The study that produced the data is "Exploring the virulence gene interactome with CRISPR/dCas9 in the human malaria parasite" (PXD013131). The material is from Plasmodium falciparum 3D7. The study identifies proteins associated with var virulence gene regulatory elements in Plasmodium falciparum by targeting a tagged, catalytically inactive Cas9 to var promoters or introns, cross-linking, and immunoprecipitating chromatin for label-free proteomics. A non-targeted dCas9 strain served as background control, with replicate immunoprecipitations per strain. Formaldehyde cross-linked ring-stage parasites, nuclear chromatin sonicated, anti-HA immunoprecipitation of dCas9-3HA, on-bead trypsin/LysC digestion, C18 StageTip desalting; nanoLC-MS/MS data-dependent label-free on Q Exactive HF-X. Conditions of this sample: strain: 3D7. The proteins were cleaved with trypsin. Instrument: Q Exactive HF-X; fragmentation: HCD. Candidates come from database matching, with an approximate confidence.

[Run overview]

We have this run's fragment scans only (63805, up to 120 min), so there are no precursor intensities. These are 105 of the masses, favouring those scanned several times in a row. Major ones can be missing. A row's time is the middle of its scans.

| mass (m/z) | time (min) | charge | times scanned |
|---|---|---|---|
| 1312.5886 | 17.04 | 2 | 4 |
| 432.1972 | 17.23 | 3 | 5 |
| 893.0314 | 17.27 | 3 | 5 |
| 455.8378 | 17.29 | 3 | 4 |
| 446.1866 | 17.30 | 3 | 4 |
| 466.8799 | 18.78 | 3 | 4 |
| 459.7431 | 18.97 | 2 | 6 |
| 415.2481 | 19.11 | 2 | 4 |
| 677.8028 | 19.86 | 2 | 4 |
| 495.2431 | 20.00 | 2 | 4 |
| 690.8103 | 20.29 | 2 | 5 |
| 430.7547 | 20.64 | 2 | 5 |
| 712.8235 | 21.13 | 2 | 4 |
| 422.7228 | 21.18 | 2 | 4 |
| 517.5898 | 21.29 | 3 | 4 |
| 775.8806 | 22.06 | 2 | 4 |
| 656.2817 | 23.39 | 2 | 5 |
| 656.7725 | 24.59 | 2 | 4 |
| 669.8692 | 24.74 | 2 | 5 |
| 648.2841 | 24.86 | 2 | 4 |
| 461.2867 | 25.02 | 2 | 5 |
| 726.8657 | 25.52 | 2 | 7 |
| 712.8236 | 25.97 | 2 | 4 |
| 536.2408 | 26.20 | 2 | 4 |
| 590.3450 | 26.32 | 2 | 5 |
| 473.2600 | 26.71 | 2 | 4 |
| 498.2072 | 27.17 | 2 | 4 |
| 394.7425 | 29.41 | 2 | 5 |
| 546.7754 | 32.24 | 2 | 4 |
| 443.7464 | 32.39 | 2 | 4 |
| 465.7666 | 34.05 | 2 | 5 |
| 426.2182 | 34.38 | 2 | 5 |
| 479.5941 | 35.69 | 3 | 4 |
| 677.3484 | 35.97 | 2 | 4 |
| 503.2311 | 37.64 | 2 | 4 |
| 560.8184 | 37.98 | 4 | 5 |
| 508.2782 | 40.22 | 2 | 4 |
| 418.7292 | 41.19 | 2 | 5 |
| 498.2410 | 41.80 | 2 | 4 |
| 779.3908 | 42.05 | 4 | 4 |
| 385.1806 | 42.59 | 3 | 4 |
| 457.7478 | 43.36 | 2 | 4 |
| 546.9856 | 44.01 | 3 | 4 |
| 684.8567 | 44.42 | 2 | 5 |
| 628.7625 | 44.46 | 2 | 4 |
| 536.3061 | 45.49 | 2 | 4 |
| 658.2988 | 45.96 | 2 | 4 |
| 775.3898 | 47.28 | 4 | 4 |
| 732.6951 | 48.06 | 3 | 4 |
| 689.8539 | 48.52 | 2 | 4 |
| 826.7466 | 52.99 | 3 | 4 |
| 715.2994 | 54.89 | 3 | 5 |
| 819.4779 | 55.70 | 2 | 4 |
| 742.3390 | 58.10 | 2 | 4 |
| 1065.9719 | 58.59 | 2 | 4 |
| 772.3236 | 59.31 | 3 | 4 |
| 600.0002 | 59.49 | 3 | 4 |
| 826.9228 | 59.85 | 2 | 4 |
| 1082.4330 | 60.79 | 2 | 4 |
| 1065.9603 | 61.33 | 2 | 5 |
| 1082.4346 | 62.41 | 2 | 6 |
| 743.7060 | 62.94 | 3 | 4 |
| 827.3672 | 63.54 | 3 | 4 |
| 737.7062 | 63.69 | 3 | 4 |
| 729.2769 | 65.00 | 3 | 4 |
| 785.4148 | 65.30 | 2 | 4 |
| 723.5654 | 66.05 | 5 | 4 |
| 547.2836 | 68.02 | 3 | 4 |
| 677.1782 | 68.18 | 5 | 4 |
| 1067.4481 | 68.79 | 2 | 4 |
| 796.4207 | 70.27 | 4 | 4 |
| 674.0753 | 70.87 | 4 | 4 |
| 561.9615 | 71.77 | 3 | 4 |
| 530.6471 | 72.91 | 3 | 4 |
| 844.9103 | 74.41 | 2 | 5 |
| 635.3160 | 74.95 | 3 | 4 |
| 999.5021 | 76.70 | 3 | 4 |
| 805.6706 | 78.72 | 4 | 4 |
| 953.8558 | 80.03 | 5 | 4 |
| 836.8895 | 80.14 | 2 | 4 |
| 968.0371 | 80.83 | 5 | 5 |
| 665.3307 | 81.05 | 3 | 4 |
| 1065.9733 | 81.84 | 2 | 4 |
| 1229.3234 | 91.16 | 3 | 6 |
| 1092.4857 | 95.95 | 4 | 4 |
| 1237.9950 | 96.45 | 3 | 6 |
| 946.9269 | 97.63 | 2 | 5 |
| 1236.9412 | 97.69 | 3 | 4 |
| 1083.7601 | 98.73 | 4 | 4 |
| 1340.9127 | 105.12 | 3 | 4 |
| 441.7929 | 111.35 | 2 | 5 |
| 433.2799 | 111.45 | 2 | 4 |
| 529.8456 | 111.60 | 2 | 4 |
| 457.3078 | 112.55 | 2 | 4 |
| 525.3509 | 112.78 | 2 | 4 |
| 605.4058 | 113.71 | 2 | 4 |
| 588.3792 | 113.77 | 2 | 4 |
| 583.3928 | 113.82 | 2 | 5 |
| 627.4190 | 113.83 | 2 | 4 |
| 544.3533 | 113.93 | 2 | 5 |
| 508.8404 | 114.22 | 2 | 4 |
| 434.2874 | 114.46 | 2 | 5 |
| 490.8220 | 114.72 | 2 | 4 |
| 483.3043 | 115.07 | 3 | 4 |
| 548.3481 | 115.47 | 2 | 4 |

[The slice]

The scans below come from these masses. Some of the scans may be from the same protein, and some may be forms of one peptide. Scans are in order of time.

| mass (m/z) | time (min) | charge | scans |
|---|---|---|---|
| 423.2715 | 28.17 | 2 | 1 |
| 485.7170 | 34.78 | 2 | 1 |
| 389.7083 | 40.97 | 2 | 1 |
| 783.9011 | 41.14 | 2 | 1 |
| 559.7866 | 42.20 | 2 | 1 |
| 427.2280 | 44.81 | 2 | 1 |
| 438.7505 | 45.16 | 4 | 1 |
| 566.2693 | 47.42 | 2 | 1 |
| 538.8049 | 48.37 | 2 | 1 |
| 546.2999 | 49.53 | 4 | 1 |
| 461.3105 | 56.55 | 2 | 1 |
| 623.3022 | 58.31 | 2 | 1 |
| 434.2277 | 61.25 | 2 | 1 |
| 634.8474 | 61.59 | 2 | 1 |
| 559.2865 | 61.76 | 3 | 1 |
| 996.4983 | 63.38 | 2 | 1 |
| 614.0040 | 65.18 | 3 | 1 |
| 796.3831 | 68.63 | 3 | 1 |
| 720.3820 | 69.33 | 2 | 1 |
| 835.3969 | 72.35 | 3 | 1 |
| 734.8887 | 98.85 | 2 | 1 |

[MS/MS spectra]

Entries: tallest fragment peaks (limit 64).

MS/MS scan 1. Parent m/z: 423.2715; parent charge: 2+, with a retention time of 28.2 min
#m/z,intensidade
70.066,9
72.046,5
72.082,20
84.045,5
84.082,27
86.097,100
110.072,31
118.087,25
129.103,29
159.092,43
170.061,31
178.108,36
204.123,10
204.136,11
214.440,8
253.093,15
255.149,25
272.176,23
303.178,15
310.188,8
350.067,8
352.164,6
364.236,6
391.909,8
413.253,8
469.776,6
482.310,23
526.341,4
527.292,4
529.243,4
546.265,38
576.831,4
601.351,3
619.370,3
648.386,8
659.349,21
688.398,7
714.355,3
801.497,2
Putative peptide: ILHPLPR
Confidence: moderate
Source protein: aspartate carbamoyltransferase (PF3D7_1344800, A0A5K1K910), if the peptide is right
Peak annotations: y2+ = 272.18, y4+ = 482.31, y5+ = 619.37, y5++ = 310.19, b3+ = 364.24, y2-NH3+ = 255.15, P immonium = 70.07, L/I immonium = 86.10, H immonium = 110.07

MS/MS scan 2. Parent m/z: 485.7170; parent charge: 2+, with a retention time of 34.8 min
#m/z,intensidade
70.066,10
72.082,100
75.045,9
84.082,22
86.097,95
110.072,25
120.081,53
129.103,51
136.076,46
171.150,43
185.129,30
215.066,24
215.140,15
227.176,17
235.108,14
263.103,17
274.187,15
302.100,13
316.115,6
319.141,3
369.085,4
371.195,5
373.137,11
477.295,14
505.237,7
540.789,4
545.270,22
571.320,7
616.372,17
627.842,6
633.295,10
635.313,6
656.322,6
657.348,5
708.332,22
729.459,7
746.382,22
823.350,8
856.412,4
Putative peptide: FDYGPESR
Confidence: high
Source protein: DNA-directed RNA polymerase subunit (PF3D7_0318200, O77375)
Peak annotations: y5+ = 545.27, y6+ = 708.33, y7+ = 823.35, b2+ = 263.10, a2+ = 235.11, P immonium = 70.07, F immonium = 120.08, Y immonium = 136.08

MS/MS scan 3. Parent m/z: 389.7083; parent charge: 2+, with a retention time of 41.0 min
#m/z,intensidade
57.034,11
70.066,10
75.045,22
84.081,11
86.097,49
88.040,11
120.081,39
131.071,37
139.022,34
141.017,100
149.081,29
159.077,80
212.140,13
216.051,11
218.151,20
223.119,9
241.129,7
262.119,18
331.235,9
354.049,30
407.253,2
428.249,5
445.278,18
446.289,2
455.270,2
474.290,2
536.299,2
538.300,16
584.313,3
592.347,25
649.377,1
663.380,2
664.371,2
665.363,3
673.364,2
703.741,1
Putative peptide: DAFNLAK
Confidence: very high
Source protein: 26S protease regulatory subunit 6A, putative (PF3D7_1130400, Q8II60)
Peak annotations: y2+ = 218.15, y3+ = 331.24, y4+ = 445.28, y5+ = 592.35, y6+ = 663.38, y4-NH3+ = 428.25, a1+ = 88.04, a2+ = 159.08, int(FN) = 262.12, K-NH3 immonium = 84.08, L/I immonium = 86.10, F immonium = 120.08

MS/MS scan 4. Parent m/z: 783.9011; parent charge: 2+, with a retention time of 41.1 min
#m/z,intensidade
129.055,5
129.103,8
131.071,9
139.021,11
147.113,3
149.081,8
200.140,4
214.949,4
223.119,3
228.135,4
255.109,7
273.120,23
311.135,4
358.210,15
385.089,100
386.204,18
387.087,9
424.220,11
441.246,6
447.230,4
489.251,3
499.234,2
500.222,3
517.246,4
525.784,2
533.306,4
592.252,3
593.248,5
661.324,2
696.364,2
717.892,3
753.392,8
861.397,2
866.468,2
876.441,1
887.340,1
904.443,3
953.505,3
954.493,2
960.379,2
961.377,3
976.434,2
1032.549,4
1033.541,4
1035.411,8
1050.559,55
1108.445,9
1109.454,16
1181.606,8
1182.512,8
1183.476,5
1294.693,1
Putative peptide: GTNLMPSIGYGSNKK
Confidence: very high
Source protein: 60S ribosomal protein L32 (PF3D7_0903900, Q8I3B0)
Peak annotations: y1+ = 147.11, y5+ = 533.31, y6+ = 696.36, y7+ = 753.39, y8+ = 866.47, y9+ = 953.51, y10+ = 1050.56, y10++ = 525.78, y11+ = 1181.61, y12+ = 1294.69, b3+ = 273.12, b4+ = 386.20, b5+ = 517.25, y1-H2O+ = 129.10, y10-H2O+ = 1032.55, y10-NH3+ = 1033.54, b3-H2O+ = 255.11, b5-H2O+ = 499.23, b5-NH3+ = 500.22, a4+ = 358.21, a5+ = 489.25

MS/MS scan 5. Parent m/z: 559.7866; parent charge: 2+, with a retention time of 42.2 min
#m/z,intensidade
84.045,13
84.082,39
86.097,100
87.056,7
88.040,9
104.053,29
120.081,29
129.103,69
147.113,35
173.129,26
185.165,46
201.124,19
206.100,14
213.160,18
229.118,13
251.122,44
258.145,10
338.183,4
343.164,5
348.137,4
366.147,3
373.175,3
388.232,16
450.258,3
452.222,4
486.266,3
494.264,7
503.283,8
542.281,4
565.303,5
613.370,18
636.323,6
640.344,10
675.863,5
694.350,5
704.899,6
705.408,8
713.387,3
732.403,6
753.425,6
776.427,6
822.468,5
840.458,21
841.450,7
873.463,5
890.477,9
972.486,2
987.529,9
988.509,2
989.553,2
Putative peptide: MFSLHNLEK
Confidence: very high
Source protein: Protein transport protein Sec24A (PF3D7_1361100, C0H5J6)
Peak annotations: y1+ = 147.11, y4+ = 503.28, y5+ = 640.34, y6+ = 753.43, y7+ = 840.46, y8+ = 987.53, y8++ = 494.26, b3+ = 366.15, y1-H2O+ = 129.10, y2-H2O+ = 258.15, b3-H2O+ = 348.14, a2+ = 251.12, int(SL-CO) = 173.13, int(SL) = 201.12, int(SLH) = 338.18, int(SLHN) = 452.22, E-H2O immonium = 84.05, K-NH3 immonium = 84.08, L/I immonium = 86.10, N immonium = 87.06, M immonium = 104.05, F immonium = 120.08

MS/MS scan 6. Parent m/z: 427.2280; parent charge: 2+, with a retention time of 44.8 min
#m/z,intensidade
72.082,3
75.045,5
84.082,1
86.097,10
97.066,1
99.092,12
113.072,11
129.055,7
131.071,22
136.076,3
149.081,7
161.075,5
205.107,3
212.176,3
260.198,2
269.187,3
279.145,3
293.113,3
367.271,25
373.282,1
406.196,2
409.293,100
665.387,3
Putative peptide: GMYEIIK
Confidence: high
Source protein: T-complex protein 1 subunit zeta (PF3D7_0608700, C6KST5)
Peak annotations: y2+ = 260.20, y3+ = 373.28, y5+ = 665.39, a2+ = 161.08, K-NH3 immonium = 84.08, L/I immonium = 86.10, Y immonium = 136.08

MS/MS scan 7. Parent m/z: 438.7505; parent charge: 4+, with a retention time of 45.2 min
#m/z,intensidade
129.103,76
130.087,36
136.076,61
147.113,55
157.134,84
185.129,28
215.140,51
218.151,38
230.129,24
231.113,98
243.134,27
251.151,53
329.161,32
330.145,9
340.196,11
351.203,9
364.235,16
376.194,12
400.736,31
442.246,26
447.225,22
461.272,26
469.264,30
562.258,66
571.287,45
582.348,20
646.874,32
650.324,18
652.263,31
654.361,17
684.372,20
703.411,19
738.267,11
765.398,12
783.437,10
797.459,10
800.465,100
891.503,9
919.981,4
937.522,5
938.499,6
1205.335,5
Putative peptide: QFALEILHPNKGSVAK
Confidence: very high
Source protein: 40S ribosomal protein S24 (PF3D7_0519400, Q8I3R6)
Peak annotations: y1+ = 147.11, y2+ = 218.15, y5+ = 461.27, y7+ = 703.41, y8+ = 800.47, y8++ = 400.74, y9+ = 937.52, y9++ = 469.26, y11++ = 582.35, y12++ = 646.87, y1-H2O+ = 129.10, y1-NH3+ = 130.09, y8-NH3+ = 783.44, b3-H2O+ = 329.16, b3-NH3+ = 330.15, b4-H2O+ = 442.25, b5-H2O+ = 571.29, b6-H2O+ = 684.37, b7-H2O+ = 797.46, int(AL-CO) = 157.13, int(AL) = 185.13, int(LE-CO) = 215.14, int(LE) = 243.13, int(LH) = 251.15, int(PNK) = 340.20, int(ILH) = 364.24

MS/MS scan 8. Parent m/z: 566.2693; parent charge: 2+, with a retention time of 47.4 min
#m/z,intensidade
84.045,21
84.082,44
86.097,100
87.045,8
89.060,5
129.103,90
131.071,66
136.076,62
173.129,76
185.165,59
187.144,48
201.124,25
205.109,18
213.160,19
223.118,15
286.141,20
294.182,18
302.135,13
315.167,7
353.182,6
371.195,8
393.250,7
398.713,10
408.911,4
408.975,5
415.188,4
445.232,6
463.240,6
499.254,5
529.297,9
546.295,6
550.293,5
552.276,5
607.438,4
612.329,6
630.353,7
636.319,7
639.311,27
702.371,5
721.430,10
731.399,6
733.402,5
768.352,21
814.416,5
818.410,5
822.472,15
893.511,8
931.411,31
Putative peptide: SLYESFETR
Confidence: very high
Source protein: DNA-directed RNA polymerase subunit (PF3D7_0318200, O77375)
Peak annotations: y4+ = 552.28, y5+ = 639.31, y6+ = 768.35, y7+ = 931.41, b2+ = 201.12, a2+ = 173.13, E-H2O immonium = 84.05, L/I immonium = 86.10, Y immonium = 136.08

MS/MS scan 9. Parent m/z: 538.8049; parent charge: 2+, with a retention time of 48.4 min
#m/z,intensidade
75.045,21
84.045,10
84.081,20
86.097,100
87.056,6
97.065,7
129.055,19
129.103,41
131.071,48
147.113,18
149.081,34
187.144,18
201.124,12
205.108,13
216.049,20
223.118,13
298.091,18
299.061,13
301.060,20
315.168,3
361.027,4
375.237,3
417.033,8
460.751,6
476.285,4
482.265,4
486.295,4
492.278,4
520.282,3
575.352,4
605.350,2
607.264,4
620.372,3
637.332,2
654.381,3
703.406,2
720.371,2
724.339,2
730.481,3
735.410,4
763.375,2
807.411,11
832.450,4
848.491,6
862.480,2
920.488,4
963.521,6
Putative peptide: IDLDKIMTK
Confidence: very high
Source protein: aspartate carbamoyltransferase (PF3D7_1344800, A0A5K1K910)
Peak annotations: y1+ = 147.11, y6+ = 735.41, y7+ = 848.49, y8+ = 963.52, y8++ = 482.27, y1-H2O+ = 129.10, a2+ = 201.12, K-NH3 immonium = 84.08, L/I immonium = 86.10

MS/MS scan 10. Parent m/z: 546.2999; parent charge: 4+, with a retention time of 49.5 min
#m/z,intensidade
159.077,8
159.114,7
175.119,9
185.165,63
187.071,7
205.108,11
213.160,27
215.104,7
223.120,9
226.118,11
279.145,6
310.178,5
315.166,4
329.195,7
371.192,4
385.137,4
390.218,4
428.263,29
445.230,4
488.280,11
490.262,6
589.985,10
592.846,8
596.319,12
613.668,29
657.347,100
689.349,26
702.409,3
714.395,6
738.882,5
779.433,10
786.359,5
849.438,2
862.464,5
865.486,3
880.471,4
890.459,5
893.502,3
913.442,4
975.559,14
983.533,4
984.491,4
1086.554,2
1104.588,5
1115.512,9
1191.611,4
Putative peptide: VLMATNRPDTLDSALVRPGR
Confidence: high
Source protein: 26S protease regulatory subunit 7, putative (PF3D7_1311500, Q8IEK3)
Peak annotations: y1+ = 175.12, y3+ = 329.20, y8++ = 428.26, y11++ = 592.85, y16+++ = 589.99, y17+++ = 613.67, y18+++ = 657.35, b2+ = 213.16, b16++ = 849.44, b8-H2O+ = 865.49, a2+ = 185.17, int(SA) = 159.08

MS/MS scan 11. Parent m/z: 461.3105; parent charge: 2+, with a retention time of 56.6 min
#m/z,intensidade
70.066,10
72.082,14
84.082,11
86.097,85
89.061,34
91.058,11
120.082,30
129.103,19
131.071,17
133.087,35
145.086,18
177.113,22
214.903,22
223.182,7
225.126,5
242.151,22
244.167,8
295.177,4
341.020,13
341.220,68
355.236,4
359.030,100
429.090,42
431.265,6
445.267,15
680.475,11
Putative peptide: IQILLPPK
Confidence: very high
Source protein: 26S protease regulatory subunit 7, putative (PF3D7_1311500, Q8IEK3)
Peak annotations: y2+ = 244.17, y3+ = 341.22, y6+ = 680.48, b2+ = 242.15, b3+ = 355.24, y1-H2O+ = 129.10, b2-NH3+ = 225.13, P immonium = 70.07, K-NH3 immonium = 84.08, L/I immonium = 86.10

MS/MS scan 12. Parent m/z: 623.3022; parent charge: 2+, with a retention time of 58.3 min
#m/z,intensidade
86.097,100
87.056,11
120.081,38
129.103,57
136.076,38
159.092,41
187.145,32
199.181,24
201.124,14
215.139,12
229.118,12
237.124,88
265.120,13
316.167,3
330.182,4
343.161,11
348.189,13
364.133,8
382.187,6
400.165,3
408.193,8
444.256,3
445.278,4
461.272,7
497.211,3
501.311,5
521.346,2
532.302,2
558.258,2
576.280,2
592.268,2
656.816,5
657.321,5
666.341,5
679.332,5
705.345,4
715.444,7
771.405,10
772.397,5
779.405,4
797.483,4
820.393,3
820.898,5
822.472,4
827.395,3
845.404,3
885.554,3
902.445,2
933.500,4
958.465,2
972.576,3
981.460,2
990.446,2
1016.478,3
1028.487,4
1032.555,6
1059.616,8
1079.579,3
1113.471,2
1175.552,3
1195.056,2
Putative peptide: LDNMFYINSK with an M+1 precursor
Confidence: low
Source protein: aspartate carbamoyltransferase (PF3D7_1344800, A0A5K1K910), if the peptide is right
Peak annotations: y3+ = 348.19, y4+ = 461.27, y6+ = 771.41, y7+ = 902.45, b2+ = 229.12, b3+ = 343.16, y1-H2O+ = 129.10, a2+ = 201.12, L/I immonium = 86.10, N immonium = 87.06, F immonium = 120.08, Y immonium = 136.08

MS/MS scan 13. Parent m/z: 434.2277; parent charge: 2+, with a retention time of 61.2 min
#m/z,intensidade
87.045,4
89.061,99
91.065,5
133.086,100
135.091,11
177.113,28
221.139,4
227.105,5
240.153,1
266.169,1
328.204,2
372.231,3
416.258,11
Putative peptide: not identified

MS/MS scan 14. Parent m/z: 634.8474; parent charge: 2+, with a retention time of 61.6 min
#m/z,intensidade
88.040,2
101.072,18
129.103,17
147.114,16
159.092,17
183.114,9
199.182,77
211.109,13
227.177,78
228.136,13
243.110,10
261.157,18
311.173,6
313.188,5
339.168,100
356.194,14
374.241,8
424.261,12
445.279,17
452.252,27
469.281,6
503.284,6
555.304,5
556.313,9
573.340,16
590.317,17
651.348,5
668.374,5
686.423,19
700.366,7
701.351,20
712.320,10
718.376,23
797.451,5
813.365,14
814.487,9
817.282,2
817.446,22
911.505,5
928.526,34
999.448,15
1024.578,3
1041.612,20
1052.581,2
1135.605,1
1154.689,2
Putative peptide: FIIAYATDINK
Confidence: low
Source protein: Chorein N-terminal domain-containing protein (PF3D7_0522400, C0H4F8), if the peptide is right
Peak annotations: y1+ = 147.11, y5+ = 590.32, b2+ = 261.16, b3+ = 374.24, b4+ = 445.28, y1-H2O+ = 129.10, D immonium = 88.04

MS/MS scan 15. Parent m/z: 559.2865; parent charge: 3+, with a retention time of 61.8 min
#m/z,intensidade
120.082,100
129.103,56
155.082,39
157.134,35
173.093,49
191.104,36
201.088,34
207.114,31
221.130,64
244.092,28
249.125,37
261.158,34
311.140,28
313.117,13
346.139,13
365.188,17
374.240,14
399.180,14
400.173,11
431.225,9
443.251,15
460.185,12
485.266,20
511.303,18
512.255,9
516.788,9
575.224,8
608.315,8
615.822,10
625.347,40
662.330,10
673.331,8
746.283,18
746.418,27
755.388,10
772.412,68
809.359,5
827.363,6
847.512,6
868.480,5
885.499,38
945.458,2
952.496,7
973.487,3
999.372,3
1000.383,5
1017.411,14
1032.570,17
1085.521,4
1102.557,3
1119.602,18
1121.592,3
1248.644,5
Putative peptide: EALNESFLFNHLNK
Confidence: very high
Source protein: cAMP-dependent protein kinase regulatory subunit (PF3D7_1223100, Q7KQK0)
Peak annotations: y2+ = 261.16, y3+ = 374.24, y4+ = 511.30, y5+ = 625.35, y6+ = 772.41, y7+ = 885.50, y7++ = 443.25, y8+ = 1032.57, y8++ = 516.79, y9+ = 1119.60, y10+ = 1248.64, b2+ = 201.09, y1-H2O+ = 129.10, y5-NH3+ = 608.32, y6-NH3+ = 755.39, y7-NH3+ = 868.48, y10-H2O++ = 615.82, y11-NH3++ = 673.33, a2+ = 173.09, int(NE) = 244.09, int(FNH) = 399.18, F immonium = 120.08

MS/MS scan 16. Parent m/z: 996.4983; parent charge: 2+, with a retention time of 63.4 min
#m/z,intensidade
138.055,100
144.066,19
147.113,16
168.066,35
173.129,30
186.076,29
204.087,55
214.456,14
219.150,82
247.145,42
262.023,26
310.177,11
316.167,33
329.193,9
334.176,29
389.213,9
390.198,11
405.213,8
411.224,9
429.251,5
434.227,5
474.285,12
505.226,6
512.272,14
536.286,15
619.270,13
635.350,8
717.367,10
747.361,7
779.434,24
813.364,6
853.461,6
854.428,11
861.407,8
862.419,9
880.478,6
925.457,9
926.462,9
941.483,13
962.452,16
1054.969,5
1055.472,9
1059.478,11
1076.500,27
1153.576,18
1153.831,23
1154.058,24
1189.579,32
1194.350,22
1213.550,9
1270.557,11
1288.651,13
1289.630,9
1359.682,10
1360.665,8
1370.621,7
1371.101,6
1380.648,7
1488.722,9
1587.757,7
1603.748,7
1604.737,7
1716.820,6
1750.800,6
Putative peptide: FKETNEIYNFAVFNQK
Confidence: high
Source protein: T-complex protein 1 subunit zeta (PF3D7_0608700, C6KST5)
Peak annotations: y1+ = 147.11, y3+ = 389.21, y4+ = 536.29, y5+ = 635.35, y7+ = 853.46, y13+ = 1587.76, y14+ = 1716.82, b3+ = 405.21, b7+ = 862.42, b13+ = 1603.75
Looks chimeric with: FVSIDTSQNEDFDEAVLNTNKNDNEK [z=3] - b2+ = 247.15, b3+ = 334.18, y3+ = 390.20, y4+ = 505.23, y5+ = 619.27, y6+ = 747.36, y7+ = 861.41, y8+ = 962.45, y9+ = 1076.50, y10+ = 1189.58, y11+ = 1288.65, y12+ = 1359.68, y13+ = 1488.72

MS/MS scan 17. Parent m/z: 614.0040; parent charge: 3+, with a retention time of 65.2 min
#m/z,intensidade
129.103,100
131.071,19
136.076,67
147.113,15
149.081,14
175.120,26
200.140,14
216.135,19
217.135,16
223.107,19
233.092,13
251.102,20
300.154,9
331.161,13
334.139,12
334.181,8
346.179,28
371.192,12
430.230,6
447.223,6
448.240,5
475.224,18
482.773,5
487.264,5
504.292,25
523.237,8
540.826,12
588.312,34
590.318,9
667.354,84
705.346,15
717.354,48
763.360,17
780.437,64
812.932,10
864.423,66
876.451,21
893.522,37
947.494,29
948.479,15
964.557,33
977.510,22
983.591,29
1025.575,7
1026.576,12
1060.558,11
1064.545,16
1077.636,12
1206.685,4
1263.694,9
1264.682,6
Putative peptide: SKDVFGELALLYNSKR
Confidence: very high
Source protein: cAMP-dependent protein kinase regulatory subunit (PF3D7_1223100, Q7KQK0)
Peak annotations: y1+ = 175.12, y4+ = 504.29, y5+ = 667.35, y5++ = 334.18, y6+ = 780.44, y7+ = 893.52, y8+ = 964.56, y8++ = 482.77, y9+ = 1077.64, y10+ = 1206.69, y11+ = 1263.69, y14++ = 812.93, b2+ = 216.14, b3+ = 331.16, b4+ = 430.23, b7+ = 763.36, b8+ = 876.45, b9+ = 947.49, b10+ = 1060.56, y4-NH3+ = 487.26, int(GEL) = 300.15, int(FGE) = 334.14, int(GELA) = 371.19, int(FGEL) = 447.22, Y immonium = 136.08

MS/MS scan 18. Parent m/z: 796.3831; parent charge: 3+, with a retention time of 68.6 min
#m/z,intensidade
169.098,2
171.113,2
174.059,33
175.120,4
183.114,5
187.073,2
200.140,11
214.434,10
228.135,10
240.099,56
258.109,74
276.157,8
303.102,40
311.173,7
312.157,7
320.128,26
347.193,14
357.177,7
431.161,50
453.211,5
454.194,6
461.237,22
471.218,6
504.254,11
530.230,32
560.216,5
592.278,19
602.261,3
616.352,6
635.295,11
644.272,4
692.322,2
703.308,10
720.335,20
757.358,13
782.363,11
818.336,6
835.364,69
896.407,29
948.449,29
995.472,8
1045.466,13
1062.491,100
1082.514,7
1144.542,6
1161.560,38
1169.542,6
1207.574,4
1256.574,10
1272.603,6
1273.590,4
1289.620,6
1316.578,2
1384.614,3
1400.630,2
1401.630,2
Putative peptide: FLQNINNTSVSSSVNFMNTNR
Confidence: high
Source protein: Nuclear polyadenylated RNA-binding protein NAB2, putative (PF3D7_0623100, C6KT67)
Peak annotations: y1+ = 175.12, y4+ = 504.25, y5+ = 635.30, y6+ = 782.36, y7+ = 896.41, y8+ = 995.47, y9+ = 1082.51, y10+ = 1169.54, y11+ = 1256.57, b5+ = 616.35

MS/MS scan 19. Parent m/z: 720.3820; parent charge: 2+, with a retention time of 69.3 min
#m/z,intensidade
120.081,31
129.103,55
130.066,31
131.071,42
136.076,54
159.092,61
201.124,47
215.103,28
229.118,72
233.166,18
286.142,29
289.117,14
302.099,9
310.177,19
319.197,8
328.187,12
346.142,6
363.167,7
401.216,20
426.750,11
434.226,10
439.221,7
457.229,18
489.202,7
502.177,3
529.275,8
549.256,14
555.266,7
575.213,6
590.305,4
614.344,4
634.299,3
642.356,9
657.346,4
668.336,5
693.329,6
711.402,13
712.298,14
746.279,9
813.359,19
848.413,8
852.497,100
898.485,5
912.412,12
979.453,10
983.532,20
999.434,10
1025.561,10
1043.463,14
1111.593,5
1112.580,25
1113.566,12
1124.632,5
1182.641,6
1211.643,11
Putative peptide: EVVEMPLLQPER
Confidence: very high
Source protein: 26S protease regulatory subunit 7, putative (PF3D7_1311500, Q8IEK3)
Peak annotations: y3+ = 401.22, y4+ = 529.28, y5+ = 642.36, y7+ = 852.50, y7++ = 426.75, y8+ = 983.53, y9+ = 1112.58, y10+ = 1211.64, b2+ = 229.12, b3+ = 328.19, b4+ = 457.23, b3-H2O+ = 310.18, b4-H2O+ = 439.22, a2+ = 201.12
Looks chimeric with: QYANDNGVDGEWTYDDATK [z=3] - y3+ = 319.20, b3+ = 363.17, y4+ = 434.23, y5+ = 549.26, y7+ = 813.36

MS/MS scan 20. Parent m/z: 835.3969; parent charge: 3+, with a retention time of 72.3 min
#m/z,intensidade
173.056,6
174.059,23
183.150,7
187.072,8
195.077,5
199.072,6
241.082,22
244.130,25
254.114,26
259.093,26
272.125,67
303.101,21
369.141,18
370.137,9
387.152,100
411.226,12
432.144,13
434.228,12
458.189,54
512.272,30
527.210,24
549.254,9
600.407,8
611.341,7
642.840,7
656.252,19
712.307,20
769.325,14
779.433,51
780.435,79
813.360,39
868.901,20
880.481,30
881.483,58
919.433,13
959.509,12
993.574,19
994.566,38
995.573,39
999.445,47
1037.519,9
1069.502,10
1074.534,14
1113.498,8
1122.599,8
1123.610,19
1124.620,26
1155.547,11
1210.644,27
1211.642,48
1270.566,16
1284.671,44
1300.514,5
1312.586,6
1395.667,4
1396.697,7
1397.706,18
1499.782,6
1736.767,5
Putative peptide: (+42.01)-MEEETNTQSKPLDDEDINILK
Confidence: high
Source protein: 26S protease regulatory subunit 7, putative (PF3D7_1311500, Q8IEK3)
Peak annotations: y5+ = 600.41, y8+ = 959.51, y9+ = 1074.53, y11+ = 1284.67, y11++ = 642.84, b1+ = 174.06, b2+ = 303.10, b3+ = 432.14

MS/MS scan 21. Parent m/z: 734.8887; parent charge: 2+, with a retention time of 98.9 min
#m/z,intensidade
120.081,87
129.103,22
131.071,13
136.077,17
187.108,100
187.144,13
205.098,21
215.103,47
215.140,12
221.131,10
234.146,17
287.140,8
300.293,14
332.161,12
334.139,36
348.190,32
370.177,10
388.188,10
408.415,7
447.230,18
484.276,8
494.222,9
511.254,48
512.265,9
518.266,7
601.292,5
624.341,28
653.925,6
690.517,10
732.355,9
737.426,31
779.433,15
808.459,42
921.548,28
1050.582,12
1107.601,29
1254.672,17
Putative peptide: DVFGELALLYNSK
Confidence: very high
Source protein: cAMP-dependent protein kinase regulatory subunit (PF3D7_1223100, Q7KQK0)
Peak annotations: y2+ = 234.15, y3+ = 348.19, y4+ = 511.25, y5+ = 624.34, y6+ = 737.43, y7+ = 808.46, y8+ = 921.55, y9+ = 1050.58, y10+ = 1107.60, y11+ = 1254.67, b2+ = 215.10, b7+ = 732.36, y1-H2O+ = 129.10, y4-NH3+ = 494.22, a2+ = 187.11, int(FG) = 205.10, int(FGE) = 334.14, F immonium = 120.08, Y immonium = 136.08

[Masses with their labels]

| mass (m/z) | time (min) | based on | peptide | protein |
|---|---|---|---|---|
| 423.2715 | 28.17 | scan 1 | ILHPLPR (uncertain) | aspartate carbamoyltransferase (A0A5K1K910), if the peptide is right |
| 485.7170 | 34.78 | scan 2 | FDYGPESR | DNA-directed RNA polymerase subunit (O77375) |
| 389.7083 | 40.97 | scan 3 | DAFNLAK | 26S protease regulatory subunit 6A, putative (Q8II60) |
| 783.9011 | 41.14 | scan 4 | GTNLMPSIGYGSNKK | 60S ribosomal protein L32 (Q8I3B0) |
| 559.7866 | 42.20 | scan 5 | MFSLHNLEK | Protein transport protein Sec24A (C0H5J6) |
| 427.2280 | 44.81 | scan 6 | GMYEIIK | T-complex protein 1 subunit zeta (C6KST5) |
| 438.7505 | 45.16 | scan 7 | QFALEILHPNKGSVAK | 40S ribosomal protein S24 (Q8I3R6) |
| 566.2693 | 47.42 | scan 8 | SLYESFETR | DNA-directed RNA polymerase subunit (O77375) |
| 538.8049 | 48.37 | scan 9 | IDLDKIMTK | aspartate carbamoyltransferase (A0A5K1K910) |
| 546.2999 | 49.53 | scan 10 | VLMATNRPDTLDSALVRPGR | 26S protease regulatory subunit 7, putative (Q8IEK3) |
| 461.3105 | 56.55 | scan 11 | IQILLPPK | 26S protease regulatory subunit 7, putative (Q8IEK3) |
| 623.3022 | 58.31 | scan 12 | LDNMFYINSK with an M+1 precursor (uncertain) | aspartate carbamoyltransferase (A0A5K1K910), if the peptide is right |
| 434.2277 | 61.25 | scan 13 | unassigned | - |
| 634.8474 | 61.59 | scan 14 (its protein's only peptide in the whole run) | FIIAYATDINK (uncertain) | Chorein N-terminal domain-containing protein (C0H4F8), if the peptide is right (rests on one peptide) |
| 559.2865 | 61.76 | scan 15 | EALNESFLFNHLNK | cAMP-dependent protein kinase regulatory subunit (Q7KQK0) |
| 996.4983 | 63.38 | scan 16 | FKETNEIYNFAVFNQK | T-complex protein 1 subunit zeta (C6KST5) |
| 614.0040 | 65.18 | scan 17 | SKDVFGELALLYNSKR | cAMP-dependent protein kinase regulatory subunit (Q7KQK0) |
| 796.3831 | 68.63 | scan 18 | FLQNINNTSVSSSVNFMNTNR | Nuclear polyadenylated RNA-binding protein NAB2, putative (C6KT67) |
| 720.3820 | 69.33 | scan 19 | EVVEMPLLQPER | 26S protease regulatory subunit 7, putative (Q8IEK3) |
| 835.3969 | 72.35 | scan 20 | (+42.01)-MEEETNTQSKPLDDEDINILK | 26S protease regulatory subunit 7, putative (Q8IEK3) |
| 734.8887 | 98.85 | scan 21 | DVFGELALLYNSK | cAMP-dependent protein kinase regulatory subunit (Q7KQK0) |

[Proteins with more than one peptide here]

- Scans 2 and 8: 2 peptides of DNA-directed RNA polymerase subunit (PF3D7_0318200, O77375). These scans cover residues 865-873 and 946-953 of its 2457 residues.
- Scans 6 and 16: 2 peptides of T-complex protein 1 subunit zeta (PF3D7_0608700, C6KST5). These scans cover residues 28-34 and 290-305 of its 543 residues.
- Scans 10, 11, 19 and 20: 4 peptides of 26S protease regulatory subunit 7, putative (PF3D7_1311500, Q8IEK3). These scans cover residues 1-21, 136-143, 176-187 and 304-323 of its 420 residues.
- Scans 15, 17 and 21: 3 peptides of cAMP-dependent protein kinase regulatory subunit (PF3D7_1223100, Q7KQK0). These scans cover residues 182-195 and 253-268 of its 441 residues.